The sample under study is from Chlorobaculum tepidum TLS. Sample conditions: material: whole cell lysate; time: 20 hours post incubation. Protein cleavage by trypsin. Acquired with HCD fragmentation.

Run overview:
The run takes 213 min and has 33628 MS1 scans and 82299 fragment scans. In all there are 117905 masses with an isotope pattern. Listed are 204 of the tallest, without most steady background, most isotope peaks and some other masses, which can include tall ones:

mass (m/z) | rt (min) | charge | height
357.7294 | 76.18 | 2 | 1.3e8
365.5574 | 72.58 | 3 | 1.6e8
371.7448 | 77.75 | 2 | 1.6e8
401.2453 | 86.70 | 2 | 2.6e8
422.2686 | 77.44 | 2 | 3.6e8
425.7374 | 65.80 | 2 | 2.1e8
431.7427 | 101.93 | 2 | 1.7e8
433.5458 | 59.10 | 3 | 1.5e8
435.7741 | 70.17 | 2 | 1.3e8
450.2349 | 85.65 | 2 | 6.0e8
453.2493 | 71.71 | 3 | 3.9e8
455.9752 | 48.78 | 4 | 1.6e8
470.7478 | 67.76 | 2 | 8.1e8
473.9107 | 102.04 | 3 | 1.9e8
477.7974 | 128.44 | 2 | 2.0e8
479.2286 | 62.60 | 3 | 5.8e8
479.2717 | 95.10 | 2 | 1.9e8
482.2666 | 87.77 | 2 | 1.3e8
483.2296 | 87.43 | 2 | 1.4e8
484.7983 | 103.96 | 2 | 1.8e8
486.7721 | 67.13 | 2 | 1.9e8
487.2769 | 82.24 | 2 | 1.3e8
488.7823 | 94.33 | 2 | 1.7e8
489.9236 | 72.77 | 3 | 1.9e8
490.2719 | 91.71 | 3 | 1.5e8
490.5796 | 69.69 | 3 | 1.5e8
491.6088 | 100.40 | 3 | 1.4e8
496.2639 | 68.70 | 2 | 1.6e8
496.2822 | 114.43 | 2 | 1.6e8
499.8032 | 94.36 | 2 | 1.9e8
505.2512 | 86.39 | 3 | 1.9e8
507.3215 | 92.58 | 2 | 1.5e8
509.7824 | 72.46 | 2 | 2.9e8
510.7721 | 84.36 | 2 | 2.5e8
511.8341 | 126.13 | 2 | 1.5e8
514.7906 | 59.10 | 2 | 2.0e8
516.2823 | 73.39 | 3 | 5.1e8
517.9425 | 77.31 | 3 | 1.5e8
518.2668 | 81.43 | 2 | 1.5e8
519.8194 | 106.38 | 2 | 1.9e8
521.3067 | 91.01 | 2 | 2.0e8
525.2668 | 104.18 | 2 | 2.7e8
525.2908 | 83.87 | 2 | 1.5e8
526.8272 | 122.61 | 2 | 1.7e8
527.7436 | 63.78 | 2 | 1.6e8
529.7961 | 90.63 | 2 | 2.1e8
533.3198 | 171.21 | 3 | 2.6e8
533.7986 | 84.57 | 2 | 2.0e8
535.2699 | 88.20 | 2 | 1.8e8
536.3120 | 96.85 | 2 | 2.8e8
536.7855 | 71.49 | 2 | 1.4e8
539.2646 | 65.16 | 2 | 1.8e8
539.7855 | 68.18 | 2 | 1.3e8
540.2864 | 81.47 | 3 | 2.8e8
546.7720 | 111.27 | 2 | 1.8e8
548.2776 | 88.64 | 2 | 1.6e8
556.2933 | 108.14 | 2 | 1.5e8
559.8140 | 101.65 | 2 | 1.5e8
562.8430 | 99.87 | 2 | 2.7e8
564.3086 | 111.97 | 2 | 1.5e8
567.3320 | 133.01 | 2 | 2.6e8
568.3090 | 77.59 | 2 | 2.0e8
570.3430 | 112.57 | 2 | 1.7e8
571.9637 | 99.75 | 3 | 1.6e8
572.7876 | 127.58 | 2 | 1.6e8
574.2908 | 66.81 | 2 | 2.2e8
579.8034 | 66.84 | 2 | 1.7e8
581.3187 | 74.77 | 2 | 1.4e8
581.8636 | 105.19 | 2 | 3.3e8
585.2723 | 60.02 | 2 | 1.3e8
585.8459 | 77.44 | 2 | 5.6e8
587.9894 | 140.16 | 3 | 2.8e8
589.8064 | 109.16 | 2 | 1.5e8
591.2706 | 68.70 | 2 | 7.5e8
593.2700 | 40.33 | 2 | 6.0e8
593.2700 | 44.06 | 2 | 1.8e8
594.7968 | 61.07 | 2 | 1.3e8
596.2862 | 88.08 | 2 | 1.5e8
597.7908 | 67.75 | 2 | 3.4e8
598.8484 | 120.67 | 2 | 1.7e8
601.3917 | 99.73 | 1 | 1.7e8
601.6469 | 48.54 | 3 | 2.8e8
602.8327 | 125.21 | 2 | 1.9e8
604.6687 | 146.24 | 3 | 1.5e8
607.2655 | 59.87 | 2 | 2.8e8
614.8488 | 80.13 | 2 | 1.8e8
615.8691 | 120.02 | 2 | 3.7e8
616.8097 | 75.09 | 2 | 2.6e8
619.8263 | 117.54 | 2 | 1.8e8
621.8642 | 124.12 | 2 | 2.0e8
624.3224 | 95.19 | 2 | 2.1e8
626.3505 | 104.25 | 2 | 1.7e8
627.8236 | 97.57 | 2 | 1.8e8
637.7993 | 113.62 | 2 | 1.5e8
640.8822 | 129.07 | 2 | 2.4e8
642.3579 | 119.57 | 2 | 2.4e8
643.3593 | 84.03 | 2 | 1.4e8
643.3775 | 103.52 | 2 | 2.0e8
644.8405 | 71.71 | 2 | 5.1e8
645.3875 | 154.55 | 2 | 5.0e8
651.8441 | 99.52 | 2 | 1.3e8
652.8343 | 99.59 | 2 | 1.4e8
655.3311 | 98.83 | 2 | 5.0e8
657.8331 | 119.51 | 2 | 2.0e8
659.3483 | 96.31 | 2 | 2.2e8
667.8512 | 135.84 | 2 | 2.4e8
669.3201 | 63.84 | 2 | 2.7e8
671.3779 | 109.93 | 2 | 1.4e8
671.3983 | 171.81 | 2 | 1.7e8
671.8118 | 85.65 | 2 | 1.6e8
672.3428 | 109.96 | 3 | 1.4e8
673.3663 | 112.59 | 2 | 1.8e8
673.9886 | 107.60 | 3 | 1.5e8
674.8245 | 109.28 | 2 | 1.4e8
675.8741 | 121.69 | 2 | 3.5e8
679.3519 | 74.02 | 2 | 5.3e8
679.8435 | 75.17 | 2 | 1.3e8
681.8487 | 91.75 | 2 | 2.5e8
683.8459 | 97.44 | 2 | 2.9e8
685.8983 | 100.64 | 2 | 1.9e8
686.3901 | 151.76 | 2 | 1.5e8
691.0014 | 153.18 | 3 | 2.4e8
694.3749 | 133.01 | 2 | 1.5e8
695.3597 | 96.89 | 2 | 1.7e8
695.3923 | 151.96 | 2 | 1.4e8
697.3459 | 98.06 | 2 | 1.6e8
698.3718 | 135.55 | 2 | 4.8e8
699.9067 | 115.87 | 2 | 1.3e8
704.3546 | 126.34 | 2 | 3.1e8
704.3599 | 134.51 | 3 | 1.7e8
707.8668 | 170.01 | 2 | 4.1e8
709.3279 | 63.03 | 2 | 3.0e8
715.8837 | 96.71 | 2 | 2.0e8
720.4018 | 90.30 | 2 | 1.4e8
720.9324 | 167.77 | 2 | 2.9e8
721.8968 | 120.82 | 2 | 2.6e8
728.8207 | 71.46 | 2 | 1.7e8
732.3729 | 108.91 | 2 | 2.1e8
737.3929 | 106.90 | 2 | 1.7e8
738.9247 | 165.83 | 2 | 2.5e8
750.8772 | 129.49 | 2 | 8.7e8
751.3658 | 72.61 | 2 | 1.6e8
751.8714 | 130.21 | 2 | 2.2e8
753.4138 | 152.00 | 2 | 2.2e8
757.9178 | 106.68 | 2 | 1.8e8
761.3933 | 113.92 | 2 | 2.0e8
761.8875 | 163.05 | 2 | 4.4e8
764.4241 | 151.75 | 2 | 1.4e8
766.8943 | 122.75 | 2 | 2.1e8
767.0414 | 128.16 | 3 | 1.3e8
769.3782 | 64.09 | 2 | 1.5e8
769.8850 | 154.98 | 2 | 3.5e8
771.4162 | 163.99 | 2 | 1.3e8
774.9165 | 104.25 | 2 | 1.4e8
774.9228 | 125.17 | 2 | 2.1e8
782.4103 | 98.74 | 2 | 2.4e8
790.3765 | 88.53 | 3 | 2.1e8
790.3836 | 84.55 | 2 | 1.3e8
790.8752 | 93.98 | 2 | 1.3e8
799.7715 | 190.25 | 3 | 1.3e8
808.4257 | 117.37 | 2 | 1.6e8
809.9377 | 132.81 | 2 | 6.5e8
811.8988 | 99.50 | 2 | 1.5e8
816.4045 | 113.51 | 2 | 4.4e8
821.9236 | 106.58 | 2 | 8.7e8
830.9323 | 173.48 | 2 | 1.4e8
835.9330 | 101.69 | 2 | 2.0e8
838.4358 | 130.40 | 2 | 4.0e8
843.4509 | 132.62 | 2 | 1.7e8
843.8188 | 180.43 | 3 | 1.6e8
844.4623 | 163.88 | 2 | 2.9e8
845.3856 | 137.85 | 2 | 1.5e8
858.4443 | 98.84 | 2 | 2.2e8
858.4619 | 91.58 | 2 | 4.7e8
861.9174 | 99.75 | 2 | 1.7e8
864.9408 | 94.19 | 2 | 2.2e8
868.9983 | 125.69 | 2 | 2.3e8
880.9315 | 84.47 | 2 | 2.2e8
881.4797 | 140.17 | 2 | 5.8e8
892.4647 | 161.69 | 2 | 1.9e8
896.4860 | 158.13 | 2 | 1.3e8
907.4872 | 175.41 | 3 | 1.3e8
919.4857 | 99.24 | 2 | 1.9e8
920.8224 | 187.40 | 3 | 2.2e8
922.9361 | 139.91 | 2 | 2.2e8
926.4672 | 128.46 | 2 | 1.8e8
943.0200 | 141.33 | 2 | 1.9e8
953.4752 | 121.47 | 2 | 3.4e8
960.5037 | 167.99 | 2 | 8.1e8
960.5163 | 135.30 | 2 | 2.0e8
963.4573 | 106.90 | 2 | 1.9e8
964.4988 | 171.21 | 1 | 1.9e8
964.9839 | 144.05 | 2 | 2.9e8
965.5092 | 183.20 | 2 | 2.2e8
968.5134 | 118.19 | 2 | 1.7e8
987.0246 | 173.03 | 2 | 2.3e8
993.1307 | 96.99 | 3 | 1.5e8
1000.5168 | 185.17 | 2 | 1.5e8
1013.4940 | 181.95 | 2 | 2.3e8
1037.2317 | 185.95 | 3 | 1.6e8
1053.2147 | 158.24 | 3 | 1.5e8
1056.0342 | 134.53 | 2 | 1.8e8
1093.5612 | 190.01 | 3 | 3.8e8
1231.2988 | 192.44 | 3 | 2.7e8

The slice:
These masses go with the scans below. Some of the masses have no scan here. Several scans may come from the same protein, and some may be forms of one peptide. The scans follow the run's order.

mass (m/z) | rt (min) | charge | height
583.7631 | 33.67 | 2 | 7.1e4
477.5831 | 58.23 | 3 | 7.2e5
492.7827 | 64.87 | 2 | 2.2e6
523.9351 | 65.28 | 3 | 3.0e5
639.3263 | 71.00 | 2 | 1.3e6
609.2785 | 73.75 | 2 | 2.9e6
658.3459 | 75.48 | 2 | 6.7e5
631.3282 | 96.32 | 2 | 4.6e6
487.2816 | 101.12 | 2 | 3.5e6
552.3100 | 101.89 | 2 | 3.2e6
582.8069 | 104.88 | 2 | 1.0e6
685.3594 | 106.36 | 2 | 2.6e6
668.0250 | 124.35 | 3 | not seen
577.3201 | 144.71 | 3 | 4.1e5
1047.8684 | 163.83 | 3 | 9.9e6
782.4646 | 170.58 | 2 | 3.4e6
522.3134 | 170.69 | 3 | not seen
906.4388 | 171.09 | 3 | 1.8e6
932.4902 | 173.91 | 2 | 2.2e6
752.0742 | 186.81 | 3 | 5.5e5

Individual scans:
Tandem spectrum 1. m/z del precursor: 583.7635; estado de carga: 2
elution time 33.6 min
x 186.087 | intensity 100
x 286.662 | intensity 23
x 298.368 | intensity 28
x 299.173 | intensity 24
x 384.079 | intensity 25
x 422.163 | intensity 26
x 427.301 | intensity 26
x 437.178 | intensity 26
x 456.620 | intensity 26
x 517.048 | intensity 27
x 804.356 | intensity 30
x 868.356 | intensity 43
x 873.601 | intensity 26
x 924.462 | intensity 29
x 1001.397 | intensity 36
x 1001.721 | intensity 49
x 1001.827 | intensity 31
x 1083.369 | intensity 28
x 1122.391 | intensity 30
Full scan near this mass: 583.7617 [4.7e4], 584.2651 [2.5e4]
ID: GQISPEM(ox)M(ox)NK [60%]
Peaks accounted for: b2 (186.09), b3 (299.17), y7-CH4SO (804.36), y7 (868.36)

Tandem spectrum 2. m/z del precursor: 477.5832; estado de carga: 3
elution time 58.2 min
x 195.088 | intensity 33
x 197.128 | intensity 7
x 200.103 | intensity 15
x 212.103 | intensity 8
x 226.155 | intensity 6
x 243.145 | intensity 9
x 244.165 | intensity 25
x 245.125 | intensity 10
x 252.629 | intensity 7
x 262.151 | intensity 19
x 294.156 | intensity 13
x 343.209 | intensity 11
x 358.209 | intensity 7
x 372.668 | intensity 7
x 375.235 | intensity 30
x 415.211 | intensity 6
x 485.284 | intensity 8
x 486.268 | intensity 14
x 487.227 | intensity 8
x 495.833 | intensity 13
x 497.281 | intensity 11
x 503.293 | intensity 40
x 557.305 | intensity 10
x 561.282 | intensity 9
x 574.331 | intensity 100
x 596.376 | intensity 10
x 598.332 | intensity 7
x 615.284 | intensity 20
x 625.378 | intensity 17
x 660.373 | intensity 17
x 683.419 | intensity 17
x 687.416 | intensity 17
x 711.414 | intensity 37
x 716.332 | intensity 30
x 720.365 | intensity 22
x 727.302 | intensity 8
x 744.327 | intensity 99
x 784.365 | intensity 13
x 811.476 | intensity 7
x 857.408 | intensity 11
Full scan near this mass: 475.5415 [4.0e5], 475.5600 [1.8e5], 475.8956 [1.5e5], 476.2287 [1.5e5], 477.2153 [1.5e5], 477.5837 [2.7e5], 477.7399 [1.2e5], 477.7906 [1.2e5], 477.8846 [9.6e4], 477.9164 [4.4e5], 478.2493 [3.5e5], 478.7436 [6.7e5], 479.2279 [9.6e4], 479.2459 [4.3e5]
ID: SNREQEIAQISR [99%]
Peaks accounted for: int. AQ (200.10), y4-H2O^2 (243.15), y2-NH3 (245.13), y2 (262.15), y3-NH3 (358.21), b6^2 (372.67), y3 (375.24), y4-H2O (485.28), y4-NH3 (486.27), b4 (487.23), y4 (503.29), y5-NH3 (557.31), y5 (574.33), b5 (615.28), y6 (687.42), a6 (716.33), b6-NH3 (727.30), b6 (744.33), b7 (857.41)

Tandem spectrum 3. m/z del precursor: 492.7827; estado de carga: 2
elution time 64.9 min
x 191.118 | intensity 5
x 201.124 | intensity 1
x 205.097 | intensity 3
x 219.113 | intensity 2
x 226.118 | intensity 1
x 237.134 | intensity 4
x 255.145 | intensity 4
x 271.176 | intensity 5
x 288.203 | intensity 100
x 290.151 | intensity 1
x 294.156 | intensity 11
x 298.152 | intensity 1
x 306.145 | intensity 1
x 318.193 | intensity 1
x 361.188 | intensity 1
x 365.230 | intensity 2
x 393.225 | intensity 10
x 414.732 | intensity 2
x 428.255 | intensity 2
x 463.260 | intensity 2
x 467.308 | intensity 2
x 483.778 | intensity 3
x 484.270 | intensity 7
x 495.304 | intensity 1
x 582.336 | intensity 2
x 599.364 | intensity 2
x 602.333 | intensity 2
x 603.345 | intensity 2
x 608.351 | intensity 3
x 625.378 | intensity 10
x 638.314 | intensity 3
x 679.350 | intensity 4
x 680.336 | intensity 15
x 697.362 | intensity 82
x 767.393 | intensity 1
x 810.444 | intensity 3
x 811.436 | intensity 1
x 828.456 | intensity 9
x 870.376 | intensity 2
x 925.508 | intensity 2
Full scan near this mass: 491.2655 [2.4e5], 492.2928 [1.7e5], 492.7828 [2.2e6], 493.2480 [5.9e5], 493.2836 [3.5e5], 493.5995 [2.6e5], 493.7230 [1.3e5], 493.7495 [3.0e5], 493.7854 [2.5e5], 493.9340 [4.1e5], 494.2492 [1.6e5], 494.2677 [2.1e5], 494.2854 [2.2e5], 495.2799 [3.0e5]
ID: RPQLSDLR [99%]
Peaks accounted for: int. LS (201.12), int. PQ (226.12), b2-NH3 (237.13), y2-NH3 (271.18), y2 (288.20), y7^2 (414.73), a4 (467.31), parent-H2O^2 (483.78), parent-NH3^2 (484.27), b4 (495.30), b5 (582.34), y5 (603.35), b6-H2O (679.35), b6-NH3 (680.34), b6 (697.36), b7 (810.44), y7-NH3 (811.44), y7 (828.46)

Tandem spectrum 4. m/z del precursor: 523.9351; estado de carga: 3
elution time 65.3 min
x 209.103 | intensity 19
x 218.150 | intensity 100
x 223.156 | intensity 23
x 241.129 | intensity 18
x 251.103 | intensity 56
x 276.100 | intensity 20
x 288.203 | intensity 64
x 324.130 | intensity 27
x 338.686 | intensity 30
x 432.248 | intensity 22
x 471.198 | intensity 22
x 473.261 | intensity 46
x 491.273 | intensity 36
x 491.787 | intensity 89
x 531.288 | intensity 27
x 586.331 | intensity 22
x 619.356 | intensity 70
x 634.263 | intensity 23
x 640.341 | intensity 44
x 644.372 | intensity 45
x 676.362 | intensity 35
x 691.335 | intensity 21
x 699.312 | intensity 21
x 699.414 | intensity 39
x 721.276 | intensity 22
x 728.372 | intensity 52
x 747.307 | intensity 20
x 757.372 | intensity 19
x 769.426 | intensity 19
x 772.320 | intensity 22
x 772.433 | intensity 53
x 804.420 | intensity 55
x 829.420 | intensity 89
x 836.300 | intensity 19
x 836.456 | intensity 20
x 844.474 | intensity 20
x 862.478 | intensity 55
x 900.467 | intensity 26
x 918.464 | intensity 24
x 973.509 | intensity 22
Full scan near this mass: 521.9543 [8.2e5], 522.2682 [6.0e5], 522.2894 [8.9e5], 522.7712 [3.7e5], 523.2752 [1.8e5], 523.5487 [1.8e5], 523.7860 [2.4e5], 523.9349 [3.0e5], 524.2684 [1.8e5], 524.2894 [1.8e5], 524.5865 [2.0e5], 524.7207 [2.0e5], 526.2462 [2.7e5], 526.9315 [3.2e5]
ID: KQEEIEHPFVGEK [90%]
Peaks accounted for: y6^2 (338.69), y4 (432.25), y6 (676.36), b6 (757.37)

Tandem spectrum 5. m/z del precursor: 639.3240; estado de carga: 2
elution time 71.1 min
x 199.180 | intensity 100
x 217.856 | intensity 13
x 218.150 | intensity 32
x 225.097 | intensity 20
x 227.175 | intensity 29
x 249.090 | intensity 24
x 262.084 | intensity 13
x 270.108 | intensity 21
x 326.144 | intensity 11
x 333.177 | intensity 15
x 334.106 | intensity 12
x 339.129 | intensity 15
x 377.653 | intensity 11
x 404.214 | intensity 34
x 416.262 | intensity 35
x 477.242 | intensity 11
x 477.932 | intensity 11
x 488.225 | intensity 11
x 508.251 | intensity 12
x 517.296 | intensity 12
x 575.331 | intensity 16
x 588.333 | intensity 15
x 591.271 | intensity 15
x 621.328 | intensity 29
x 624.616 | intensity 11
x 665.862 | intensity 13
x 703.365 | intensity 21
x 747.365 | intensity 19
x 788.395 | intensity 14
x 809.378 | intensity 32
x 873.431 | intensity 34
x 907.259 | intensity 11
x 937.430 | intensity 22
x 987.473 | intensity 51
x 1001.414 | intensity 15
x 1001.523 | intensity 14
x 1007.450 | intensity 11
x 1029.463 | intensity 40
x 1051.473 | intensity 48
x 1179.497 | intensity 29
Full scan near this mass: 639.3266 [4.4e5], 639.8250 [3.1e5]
ID: IINSM(ox)DALADAK [99%]
Peaks accounted for: a2 (199.18), y2 (218.15), b2 (227.18), y3 (333.18), int. M(ox)DA (334.11), y4 (404.21), y5 (517.30), y6 (588.33), y7 (703.37), y9-CH4SO (873.43), y9 (937.43), y10-CH4SO (987.47), y10 (1051.47)

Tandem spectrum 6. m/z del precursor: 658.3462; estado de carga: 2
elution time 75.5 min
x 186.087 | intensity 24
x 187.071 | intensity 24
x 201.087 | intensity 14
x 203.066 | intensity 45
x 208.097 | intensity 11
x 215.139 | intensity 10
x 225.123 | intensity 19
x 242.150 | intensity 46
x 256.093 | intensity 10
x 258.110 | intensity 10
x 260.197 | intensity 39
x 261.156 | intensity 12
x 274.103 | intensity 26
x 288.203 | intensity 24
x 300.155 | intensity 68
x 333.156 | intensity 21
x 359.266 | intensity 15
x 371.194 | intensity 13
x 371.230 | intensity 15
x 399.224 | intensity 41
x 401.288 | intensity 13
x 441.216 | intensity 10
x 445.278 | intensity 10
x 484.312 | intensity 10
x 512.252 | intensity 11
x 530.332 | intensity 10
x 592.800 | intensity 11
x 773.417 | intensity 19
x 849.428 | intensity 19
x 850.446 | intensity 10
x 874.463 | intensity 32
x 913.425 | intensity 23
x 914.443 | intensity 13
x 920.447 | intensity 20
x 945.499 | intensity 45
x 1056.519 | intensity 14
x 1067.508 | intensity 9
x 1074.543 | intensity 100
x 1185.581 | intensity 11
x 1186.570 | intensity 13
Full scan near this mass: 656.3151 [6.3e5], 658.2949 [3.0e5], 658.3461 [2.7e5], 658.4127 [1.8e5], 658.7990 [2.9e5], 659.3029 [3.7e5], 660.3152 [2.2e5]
ID: LQEATDQELIR [99%]
Peaks accounted for: int. EA (201.09), b2-NH3 (225.12), b2 (242.15), int. QE (258.11), y2 (288.20), b3 (371.19), y3 (401.29), y4 (530.33), y10-H2O^2 (592.80), y6 (773.42), y7 (874.46), y8 (945.50), y9 (1074.54), y10-NH3 (1185.58)

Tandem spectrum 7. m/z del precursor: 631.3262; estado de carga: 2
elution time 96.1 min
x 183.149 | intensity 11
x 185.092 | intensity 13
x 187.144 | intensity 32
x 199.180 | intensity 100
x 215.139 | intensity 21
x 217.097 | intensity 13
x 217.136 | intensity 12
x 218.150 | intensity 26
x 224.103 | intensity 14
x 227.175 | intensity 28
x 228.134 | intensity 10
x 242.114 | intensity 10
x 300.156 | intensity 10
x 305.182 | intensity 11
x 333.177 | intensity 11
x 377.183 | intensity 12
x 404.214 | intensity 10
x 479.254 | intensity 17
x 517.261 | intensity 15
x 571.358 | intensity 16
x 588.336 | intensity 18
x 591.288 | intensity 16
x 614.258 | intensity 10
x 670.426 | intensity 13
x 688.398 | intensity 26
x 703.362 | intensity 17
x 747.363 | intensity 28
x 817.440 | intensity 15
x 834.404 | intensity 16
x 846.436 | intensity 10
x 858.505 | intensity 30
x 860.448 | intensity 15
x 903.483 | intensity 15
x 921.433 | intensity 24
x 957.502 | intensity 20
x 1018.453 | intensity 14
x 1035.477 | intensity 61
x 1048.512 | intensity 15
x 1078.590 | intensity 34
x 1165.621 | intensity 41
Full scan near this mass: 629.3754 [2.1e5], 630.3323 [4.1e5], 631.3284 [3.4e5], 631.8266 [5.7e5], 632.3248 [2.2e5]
Relative to scan 5, the neutral mass is about 16.00 Da lighter. Shared peaks include that scan's b2, y2, y3, y4, y6 and y7. Shifted by that mass: scan 5's y9 to 921.43, y10 to 1035.48.
ID: IINSMDALADAK [99%]
Peaks accounted for: a2 (199.18), y2 (218.15), b2 (227.18), int. DAL (300.16), y3 (333.18), y4 (404.21), y6 (588.34), y7 (703.36), y8 (834.40), y9 (921.43), y10-NH3 (1018.45), y10 (1035.48)

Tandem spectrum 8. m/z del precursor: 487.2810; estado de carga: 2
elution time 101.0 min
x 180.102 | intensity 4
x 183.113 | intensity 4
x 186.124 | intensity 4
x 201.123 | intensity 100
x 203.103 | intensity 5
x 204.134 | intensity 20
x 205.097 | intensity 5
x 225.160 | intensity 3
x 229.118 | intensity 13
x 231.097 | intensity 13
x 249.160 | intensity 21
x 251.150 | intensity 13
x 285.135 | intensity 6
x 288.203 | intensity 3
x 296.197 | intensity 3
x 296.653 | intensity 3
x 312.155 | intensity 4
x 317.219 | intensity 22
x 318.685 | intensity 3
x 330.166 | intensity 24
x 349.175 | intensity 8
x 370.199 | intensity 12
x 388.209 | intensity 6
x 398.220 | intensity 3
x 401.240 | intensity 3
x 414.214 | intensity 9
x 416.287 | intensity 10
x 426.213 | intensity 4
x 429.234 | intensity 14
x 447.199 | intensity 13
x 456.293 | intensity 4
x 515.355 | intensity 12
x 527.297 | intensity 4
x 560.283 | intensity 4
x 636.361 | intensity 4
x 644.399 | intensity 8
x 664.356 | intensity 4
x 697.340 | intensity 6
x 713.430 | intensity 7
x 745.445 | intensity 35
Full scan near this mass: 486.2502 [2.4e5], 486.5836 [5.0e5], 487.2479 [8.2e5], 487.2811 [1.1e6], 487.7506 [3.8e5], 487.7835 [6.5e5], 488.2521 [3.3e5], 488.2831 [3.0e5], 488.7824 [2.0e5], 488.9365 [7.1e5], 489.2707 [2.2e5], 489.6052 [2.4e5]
ID: DITEVVIGK [99%]
Peaks accounted for: y2-H2O (186.12), a2 (201.12), int. TE-CO (203.10), y2 (204.13), b2 (229.12), int. TE (231.10), b3-H2O (312.16), y3 (317.22), b3 (330.17), y4 (416.29), int. TEVV (429.23), y5 (515.36), y6 (644.40), y7 (745.45)
Apparently also in the isolation window: YIHLHFGS, 2+, precursor 487.25. Ions: b3 (414.21), y4 (447.20), b4 (527.30), y5 (560.28), b5 (664.36), y6 (697.34)

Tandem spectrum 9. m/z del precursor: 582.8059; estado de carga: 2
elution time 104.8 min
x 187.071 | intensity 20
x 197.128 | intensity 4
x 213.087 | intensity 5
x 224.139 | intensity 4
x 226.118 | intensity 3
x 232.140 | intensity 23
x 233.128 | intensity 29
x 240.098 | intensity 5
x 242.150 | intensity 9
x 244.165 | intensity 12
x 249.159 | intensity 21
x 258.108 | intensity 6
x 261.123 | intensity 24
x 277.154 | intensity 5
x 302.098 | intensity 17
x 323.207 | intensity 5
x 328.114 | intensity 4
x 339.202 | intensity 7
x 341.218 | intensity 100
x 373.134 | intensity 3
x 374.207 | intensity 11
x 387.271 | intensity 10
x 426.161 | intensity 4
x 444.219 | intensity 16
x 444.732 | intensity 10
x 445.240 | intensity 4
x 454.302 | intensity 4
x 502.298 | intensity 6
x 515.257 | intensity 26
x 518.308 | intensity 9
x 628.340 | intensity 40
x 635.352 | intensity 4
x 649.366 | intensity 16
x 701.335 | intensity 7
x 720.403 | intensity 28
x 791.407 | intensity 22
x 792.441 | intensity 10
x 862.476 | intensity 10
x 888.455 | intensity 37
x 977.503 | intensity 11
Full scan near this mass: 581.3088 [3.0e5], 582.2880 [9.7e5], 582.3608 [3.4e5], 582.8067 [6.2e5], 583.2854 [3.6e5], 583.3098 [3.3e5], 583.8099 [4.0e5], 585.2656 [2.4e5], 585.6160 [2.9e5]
ID: YLPYLAPDGR [99%]
Peaks accounted for: y2 (232.14), a2 (249.16), b2 (277.15), b3 (374.21), y4 (444.22), y8^2 (444.73), y5 (515.26), y6 (628.34), y7 (791.41), y8 (888.46)
Apparently also in the isolation window: GEDAAAFDLVR, 2+, precursor 582.29. Ions: b2 (187.07), b3 (302.10), b4 (373.13), y3 (387.27), y4 (502.30), y5 (649.37), y6 (720.40), y8 (862.48), y9 (977.50)

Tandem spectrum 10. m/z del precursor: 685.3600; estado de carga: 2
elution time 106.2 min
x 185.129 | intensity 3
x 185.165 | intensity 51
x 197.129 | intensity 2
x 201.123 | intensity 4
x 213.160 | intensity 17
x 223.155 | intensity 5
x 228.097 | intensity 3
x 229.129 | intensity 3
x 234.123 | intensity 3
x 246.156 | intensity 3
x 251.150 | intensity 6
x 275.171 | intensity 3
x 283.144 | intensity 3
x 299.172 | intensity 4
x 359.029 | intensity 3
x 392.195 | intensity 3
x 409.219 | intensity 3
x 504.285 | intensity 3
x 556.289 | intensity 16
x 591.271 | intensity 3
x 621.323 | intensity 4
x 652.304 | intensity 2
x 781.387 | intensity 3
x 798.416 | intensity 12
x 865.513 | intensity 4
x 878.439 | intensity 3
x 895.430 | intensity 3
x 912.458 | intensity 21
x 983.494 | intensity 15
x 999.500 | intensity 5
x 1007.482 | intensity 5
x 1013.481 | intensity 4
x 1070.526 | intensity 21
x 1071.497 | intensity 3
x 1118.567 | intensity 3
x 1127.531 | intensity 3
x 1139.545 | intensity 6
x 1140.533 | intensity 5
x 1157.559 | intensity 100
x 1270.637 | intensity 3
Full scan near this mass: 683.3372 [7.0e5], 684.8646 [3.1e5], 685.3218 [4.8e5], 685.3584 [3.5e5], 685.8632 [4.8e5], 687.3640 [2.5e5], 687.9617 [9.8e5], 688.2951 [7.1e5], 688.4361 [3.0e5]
ID: VISSANIEFYAR [99%]
Peaks accounted for: a2 (185.17), int. IS (201.12), b2 (213.16), y2-NH3 (229.13), y2 (246.16), int. ANI (299.17), y3-NH3 (392.20), y3 (409.22), y4 (556.29), y6-NH3 (781.39), y6 (798.42), y7-NH3 (895.43), y7 (912.46), y8 (983.49), y9 (1070.53), y10-H2O (1139.55), y10-NH3 (1140.53), y10 (1157.56), y11 (1270.64)

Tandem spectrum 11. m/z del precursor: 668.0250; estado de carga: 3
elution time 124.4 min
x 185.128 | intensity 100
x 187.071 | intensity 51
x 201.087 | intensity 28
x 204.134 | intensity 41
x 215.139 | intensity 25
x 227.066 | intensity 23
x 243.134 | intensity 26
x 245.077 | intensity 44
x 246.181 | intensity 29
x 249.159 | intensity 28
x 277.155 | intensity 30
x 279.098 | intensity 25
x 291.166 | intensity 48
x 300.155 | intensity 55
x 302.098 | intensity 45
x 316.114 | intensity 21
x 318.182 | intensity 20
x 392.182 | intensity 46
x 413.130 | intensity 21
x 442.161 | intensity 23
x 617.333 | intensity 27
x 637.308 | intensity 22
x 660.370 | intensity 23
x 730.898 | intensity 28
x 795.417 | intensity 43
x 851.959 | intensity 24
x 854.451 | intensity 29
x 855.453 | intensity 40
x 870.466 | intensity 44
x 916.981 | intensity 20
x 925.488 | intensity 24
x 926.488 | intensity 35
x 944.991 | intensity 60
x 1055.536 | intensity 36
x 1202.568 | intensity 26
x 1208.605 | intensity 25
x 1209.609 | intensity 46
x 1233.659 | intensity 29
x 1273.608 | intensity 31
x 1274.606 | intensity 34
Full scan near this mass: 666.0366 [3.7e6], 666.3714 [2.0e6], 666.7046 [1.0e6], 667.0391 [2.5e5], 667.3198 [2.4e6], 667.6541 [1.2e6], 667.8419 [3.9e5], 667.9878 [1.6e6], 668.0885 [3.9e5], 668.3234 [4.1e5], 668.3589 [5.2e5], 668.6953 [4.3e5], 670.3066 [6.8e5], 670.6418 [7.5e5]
ID: IGELENIGGRPYLGELSGK [90%]
Peaks accounted for: y2 (204.13), y3 (291.17), b3 (300.16), y12^2 (617.33), y14^2 (730.90), y15^2 (795.42), y16^2 (851.96), y18^2 (944.99), y12 (1233.66)

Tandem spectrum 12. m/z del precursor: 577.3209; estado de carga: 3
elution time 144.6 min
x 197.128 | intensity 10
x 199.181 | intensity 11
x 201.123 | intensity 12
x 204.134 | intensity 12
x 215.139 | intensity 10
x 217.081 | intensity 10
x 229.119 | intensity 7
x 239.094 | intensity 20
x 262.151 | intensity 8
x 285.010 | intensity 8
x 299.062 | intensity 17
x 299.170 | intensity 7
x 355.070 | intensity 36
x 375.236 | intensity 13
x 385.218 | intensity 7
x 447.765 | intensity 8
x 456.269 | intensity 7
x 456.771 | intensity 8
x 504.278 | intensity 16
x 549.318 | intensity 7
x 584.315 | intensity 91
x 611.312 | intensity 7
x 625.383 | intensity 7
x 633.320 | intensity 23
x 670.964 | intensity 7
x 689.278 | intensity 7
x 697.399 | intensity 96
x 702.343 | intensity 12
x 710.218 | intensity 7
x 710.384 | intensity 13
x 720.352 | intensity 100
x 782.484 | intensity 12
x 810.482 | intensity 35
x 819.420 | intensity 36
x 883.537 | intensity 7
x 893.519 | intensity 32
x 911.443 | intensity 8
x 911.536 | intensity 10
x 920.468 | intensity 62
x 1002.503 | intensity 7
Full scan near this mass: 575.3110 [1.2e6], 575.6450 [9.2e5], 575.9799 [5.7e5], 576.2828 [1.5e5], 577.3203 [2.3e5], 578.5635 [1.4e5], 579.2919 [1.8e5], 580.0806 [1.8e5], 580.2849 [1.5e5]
ID: RQAIDLITVSEELSR [99%]
Peaks accounted for: int. IT-H2O (197.13), int. TV (201.12), int. IT (215.14), int. SE (217.08), int. ID (229.12), y2 (262.15), y3 (375.24), b8^2 (456.27), b8^2+i (456.77), y4 (504.28), b10^2 (549.32), b5 (584.32), y5 (633.32), b6 (697.40), y6-H2O (702.34), y6 (720.35), a7 (782.48), b7 (810.48), y7 (819.42), a8 (883.54), b8-H2O (893.52), b8 (911.54), y8 (920.47)

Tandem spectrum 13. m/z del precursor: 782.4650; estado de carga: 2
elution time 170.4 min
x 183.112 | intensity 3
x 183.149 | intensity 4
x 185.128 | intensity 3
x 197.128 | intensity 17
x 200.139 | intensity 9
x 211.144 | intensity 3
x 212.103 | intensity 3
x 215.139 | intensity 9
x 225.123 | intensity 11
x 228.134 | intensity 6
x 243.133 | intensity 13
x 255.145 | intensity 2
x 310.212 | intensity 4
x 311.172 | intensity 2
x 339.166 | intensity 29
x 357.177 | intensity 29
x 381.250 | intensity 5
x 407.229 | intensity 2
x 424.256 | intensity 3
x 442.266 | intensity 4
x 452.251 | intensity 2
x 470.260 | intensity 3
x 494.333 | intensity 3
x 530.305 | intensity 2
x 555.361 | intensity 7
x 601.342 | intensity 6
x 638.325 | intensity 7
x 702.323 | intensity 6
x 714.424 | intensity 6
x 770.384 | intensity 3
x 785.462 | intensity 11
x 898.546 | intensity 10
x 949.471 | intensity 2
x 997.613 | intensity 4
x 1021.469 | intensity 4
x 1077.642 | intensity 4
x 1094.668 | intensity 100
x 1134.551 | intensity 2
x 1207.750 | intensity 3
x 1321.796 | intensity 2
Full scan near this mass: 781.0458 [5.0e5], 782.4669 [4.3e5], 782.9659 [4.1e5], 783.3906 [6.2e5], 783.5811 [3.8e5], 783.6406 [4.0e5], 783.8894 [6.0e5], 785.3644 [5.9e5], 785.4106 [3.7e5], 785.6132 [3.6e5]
ID: ELNIPVIALAQLNR [99%]
Peaks accounted for: int. IP-CO (183.15), int. IA (185.13), int. PV (197.13), int. LN-CO (200.14), int. IP (211.14), a2 (215.14), b2-H2O (225.12), int. LN (228.13), b2 (243.13), int. IPV (310.21), b3-H2O (339.17), b3 (357.18), int. PVIA (381.25), int. NIPV (424.26), a4 (442.27), b4-H2O (452.25), b4 (470.26), int. PVIAL (494.33), y4 (530.31), y5 (601.34), y6 (714.42), y7 (785.46), y8 (898.55), y9 (997.61), y10-NH3 (1077.64), y10 (1094.67), y11 (1207.75), y12 (1321.80)

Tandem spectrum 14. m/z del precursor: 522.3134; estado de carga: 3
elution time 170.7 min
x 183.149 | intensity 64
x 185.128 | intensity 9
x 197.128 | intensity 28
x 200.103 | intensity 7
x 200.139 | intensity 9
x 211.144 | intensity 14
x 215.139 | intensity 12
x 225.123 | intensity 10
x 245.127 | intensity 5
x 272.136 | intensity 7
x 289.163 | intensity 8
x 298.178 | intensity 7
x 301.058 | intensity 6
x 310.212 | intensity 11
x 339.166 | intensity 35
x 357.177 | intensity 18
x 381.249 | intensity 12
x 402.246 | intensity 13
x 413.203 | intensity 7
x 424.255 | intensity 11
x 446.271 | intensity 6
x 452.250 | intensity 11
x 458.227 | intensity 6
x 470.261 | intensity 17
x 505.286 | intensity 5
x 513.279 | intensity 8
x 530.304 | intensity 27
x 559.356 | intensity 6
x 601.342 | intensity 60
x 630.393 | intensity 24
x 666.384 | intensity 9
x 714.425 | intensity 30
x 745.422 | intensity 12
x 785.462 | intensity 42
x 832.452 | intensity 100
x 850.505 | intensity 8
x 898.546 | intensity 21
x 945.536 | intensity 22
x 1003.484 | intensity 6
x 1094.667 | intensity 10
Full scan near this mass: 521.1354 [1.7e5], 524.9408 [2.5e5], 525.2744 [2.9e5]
ID: ELNIPVIALAQLNR isolated at M+1 [99%]
Peaks accounted for: int. IP-CO (183.15), int. IA (185.13), int. PV (197.13), int. AQ (200.10), int. IP (211.14), a2 (215.14), b2-H2O (225.12), y2-NH3 (272.14), y2 (289.16), int. IPV (310.21), b3-H2O (339.17), b3 (357.18), int. PVIA (381.25), y3 (402.25), int. NIPV (424.26), b4-H2O (452.25), b4 (470.26), y4-NH3 (513.28), y4 (530.30), y5 (601.34), b6 (666.38), y6 (714.43), y7 (785.46), b8 (850.51), y8 (898.55), y10 (1094.67)

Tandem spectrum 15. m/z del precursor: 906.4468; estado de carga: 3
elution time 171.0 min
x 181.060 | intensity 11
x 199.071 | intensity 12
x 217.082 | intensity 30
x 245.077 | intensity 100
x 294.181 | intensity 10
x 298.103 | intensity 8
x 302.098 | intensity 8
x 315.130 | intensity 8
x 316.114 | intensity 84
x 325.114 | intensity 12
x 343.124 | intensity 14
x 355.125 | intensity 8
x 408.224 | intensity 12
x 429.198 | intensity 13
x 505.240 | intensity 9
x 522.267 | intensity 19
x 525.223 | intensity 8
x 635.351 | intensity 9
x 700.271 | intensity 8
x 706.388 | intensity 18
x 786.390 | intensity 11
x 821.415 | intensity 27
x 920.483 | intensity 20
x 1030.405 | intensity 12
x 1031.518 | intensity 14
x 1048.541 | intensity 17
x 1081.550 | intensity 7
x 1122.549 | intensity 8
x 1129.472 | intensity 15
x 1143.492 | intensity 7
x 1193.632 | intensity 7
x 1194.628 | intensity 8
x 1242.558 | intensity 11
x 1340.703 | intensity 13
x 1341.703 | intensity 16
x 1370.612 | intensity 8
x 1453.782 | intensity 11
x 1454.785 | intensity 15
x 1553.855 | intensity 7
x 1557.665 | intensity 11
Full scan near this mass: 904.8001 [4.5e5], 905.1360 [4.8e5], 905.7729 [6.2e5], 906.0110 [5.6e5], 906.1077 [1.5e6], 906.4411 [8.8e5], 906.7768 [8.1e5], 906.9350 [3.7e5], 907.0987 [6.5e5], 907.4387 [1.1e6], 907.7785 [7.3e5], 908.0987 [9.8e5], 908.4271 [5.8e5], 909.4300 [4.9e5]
ID: ESGSIEQDADMVIFLSRPEMYGIK isolated at M+2 [60%]
Peaks accounted for: b2-H2O (199.07), b2 (217.08), b4-H2O (343.12), y10 (1193.63), y10+i (1194.63), y11 (1340.70), y11+i (1341.70), y12 (1453.78), y12+i (1454.79)

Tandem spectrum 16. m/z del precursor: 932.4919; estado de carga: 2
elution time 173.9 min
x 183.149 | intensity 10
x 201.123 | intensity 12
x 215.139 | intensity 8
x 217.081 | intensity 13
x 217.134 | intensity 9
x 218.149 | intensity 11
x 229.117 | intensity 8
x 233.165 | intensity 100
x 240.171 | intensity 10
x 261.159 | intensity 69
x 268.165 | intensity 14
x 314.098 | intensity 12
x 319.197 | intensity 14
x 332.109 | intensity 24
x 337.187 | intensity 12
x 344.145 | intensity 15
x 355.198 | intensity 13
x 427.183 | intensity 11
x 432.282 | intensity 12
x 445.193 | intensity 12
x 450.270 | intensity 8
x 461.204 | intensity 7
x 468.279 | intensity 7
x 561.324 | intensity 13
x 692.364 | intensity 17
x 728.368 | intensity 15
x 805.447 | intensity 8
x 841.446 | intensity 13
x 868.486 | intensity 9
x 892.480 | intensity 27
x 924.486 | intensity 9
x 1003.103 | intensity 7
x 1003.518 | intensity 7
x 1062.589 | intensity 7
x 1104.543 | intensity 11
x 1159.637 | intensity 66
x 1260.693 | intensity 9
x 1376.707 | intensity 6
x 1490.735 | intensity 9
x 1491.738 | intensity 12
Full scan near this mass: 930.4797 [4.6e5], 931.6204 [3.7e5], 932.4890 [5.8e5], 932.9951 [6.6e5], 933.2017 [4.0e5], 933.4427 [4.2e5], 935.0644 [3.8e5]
ID: LFIDDTPGISIMELTAK [99%]
Peaks accounted for: y2-NH3 (201.12), int. LT (215.14), int. DT (217.08), y2 (218.15), int. ID (229.12), a2 (233.17), b2 (261.16), int. PGI (268.17), int. DDT-H2O (314.10), y3 (319.20), int. DDT (332.11), int. IDD (344.15), int. PGIS (355.20), y4 (432.28), int. IDDT (445.19), int. SIME (461.20), int. PGISI (468.28), y5 (561.32), y6 (692.36), y7 (805.45), y8 (892.48), y10 (1062.59), y11 (1159.64), y12 (1260.69), y14 (1490.74), y14+i (1491.74)

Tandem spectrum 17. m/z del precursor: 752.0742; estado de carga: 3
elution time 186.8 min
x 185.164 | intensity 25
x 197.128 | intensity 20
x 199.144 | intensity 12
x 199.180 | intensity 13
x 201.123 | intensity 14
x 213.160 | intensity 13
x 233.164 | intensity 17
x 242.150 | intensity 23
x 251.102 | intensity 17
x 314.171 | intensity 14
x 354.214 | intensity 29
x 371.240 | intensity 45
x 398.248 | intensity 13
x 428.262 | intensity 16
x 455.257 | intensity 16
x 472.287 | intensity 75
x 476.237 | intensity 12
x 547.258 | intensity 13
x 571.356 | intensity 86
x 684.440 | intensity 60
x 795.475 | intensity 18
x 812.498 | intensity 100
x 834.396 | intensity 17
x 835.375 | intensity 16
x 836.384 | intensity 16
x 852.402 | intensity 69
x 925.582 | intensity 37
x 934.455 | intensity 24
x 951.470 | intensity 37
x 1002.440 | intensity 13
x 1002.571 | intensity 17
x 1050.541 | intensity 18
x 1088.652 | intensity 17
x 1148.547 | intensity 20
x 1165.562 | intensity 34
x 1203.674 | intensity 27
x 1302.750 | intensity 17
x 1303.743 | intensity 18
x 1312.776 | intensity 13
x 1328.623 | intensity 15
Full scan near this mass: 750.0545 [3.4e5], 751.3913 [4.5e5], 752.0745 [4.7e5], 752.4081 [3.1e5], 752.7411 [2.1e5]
ID: QEHGIGMVVVDYLQLVTPVR isolated at M+1 [99%]
Peaks accounted for: int. LV-CO (185.16), int. PV (197.13), int. VV (199.14), int. VT (201.12), int. LV (213.16), int. LQ (242.15), int. VVD (314.17), y3-NH3 (354.21), y3 (371.24), y4-NH3 (455.26), y4 (472.29), b9^2 (476.24), b5-H2O (547.26), y5 (571.36), y6 (684.44), y7-NH3 (795.48), y7 (812.50), b8-H2O (834.40), b8-NH3 (835.38), b8-NH3+i (836.38), b8 (852.40), y8 (925.58), b9 (951.47), b10 (1050.54), y9 (1088.65), b11-NH3 (1148.55), b11 (1165.56), y10 (1203.67), y11 (1302.75), y11+i (1303.74), b12 (1328.62)

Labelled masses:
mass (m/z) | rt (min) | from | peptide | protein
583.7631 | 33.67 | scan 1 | GQISPEM(ox)M(ox)NK (uncertain) | dnaB, if the peptide is right
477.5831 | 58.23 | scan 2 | SNREQEIAQISR | dnaB
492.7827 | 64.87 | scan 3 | RPQLSDLR | dnaB
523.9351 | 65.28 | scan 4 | KQEEIEHPFVGEK | cas1-1
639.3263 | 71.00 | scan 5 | IINSM(ox)DALADAK | dnaB
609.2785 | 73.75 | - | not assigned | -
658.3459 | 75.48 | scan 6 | LQEATDQELIR | cas1-1
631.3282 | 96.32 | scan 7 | IINSMDALADAK | dnaB
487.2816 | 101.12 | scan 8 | DITEVVIGK | dnaB
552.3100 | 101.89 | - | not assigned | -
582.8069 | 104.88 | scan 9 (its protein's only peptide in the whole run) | YLPYLAPDGR | Ferredoxin oxidoreductase, beta subunit (Q8KG55) (rests on one peptide)
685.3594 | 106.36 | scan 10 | VISSANIEFYAR | dnaB
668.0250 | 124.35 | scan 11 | IGELENIGGRPYLGELSGK | dnaB
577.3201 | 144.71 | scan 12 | RQAIDLITVSEELSR | dnaB
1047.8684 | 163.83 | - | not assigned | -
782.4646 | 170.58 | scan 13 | ELNIPVIALAQLNR | dnaB
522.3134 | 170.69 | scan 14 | ELNIPVIALAQLNR isolated at M+1 | dnaB
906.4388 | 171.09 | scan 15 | ESGSIEQDADMVIFLSRPEMYGIK isolated at M+2 (uncertain) | dnaB, if the peptide is right
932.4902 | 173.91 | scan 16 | LFIDDTPGISIMELTAK | dnaB
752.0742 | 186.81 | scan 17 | QEHGIGMVVVDYLQLVTPVR isolated at M+1 | dnaB

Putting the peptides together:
- Scans 2, 3, 5, 7, 8, 10, 11, 12, 13, 14, 16 and 17: 10 peptides of Replicative DNA helicase (dnaB, Q8KFW5). These scans cover residues 78-123, 292-320, 326-345, 349-360, 368-381, 391-398 and 432-440 of its 511 residues. Scans 1 and 15 may belong here too.
- Scans 4 and 6: 2 peptides of CRISPR-associated endonuclease Cas1 1 (cas1-1, Q8KDC4). These scans cover residues 153-163 and 300-312 of its 343 residues.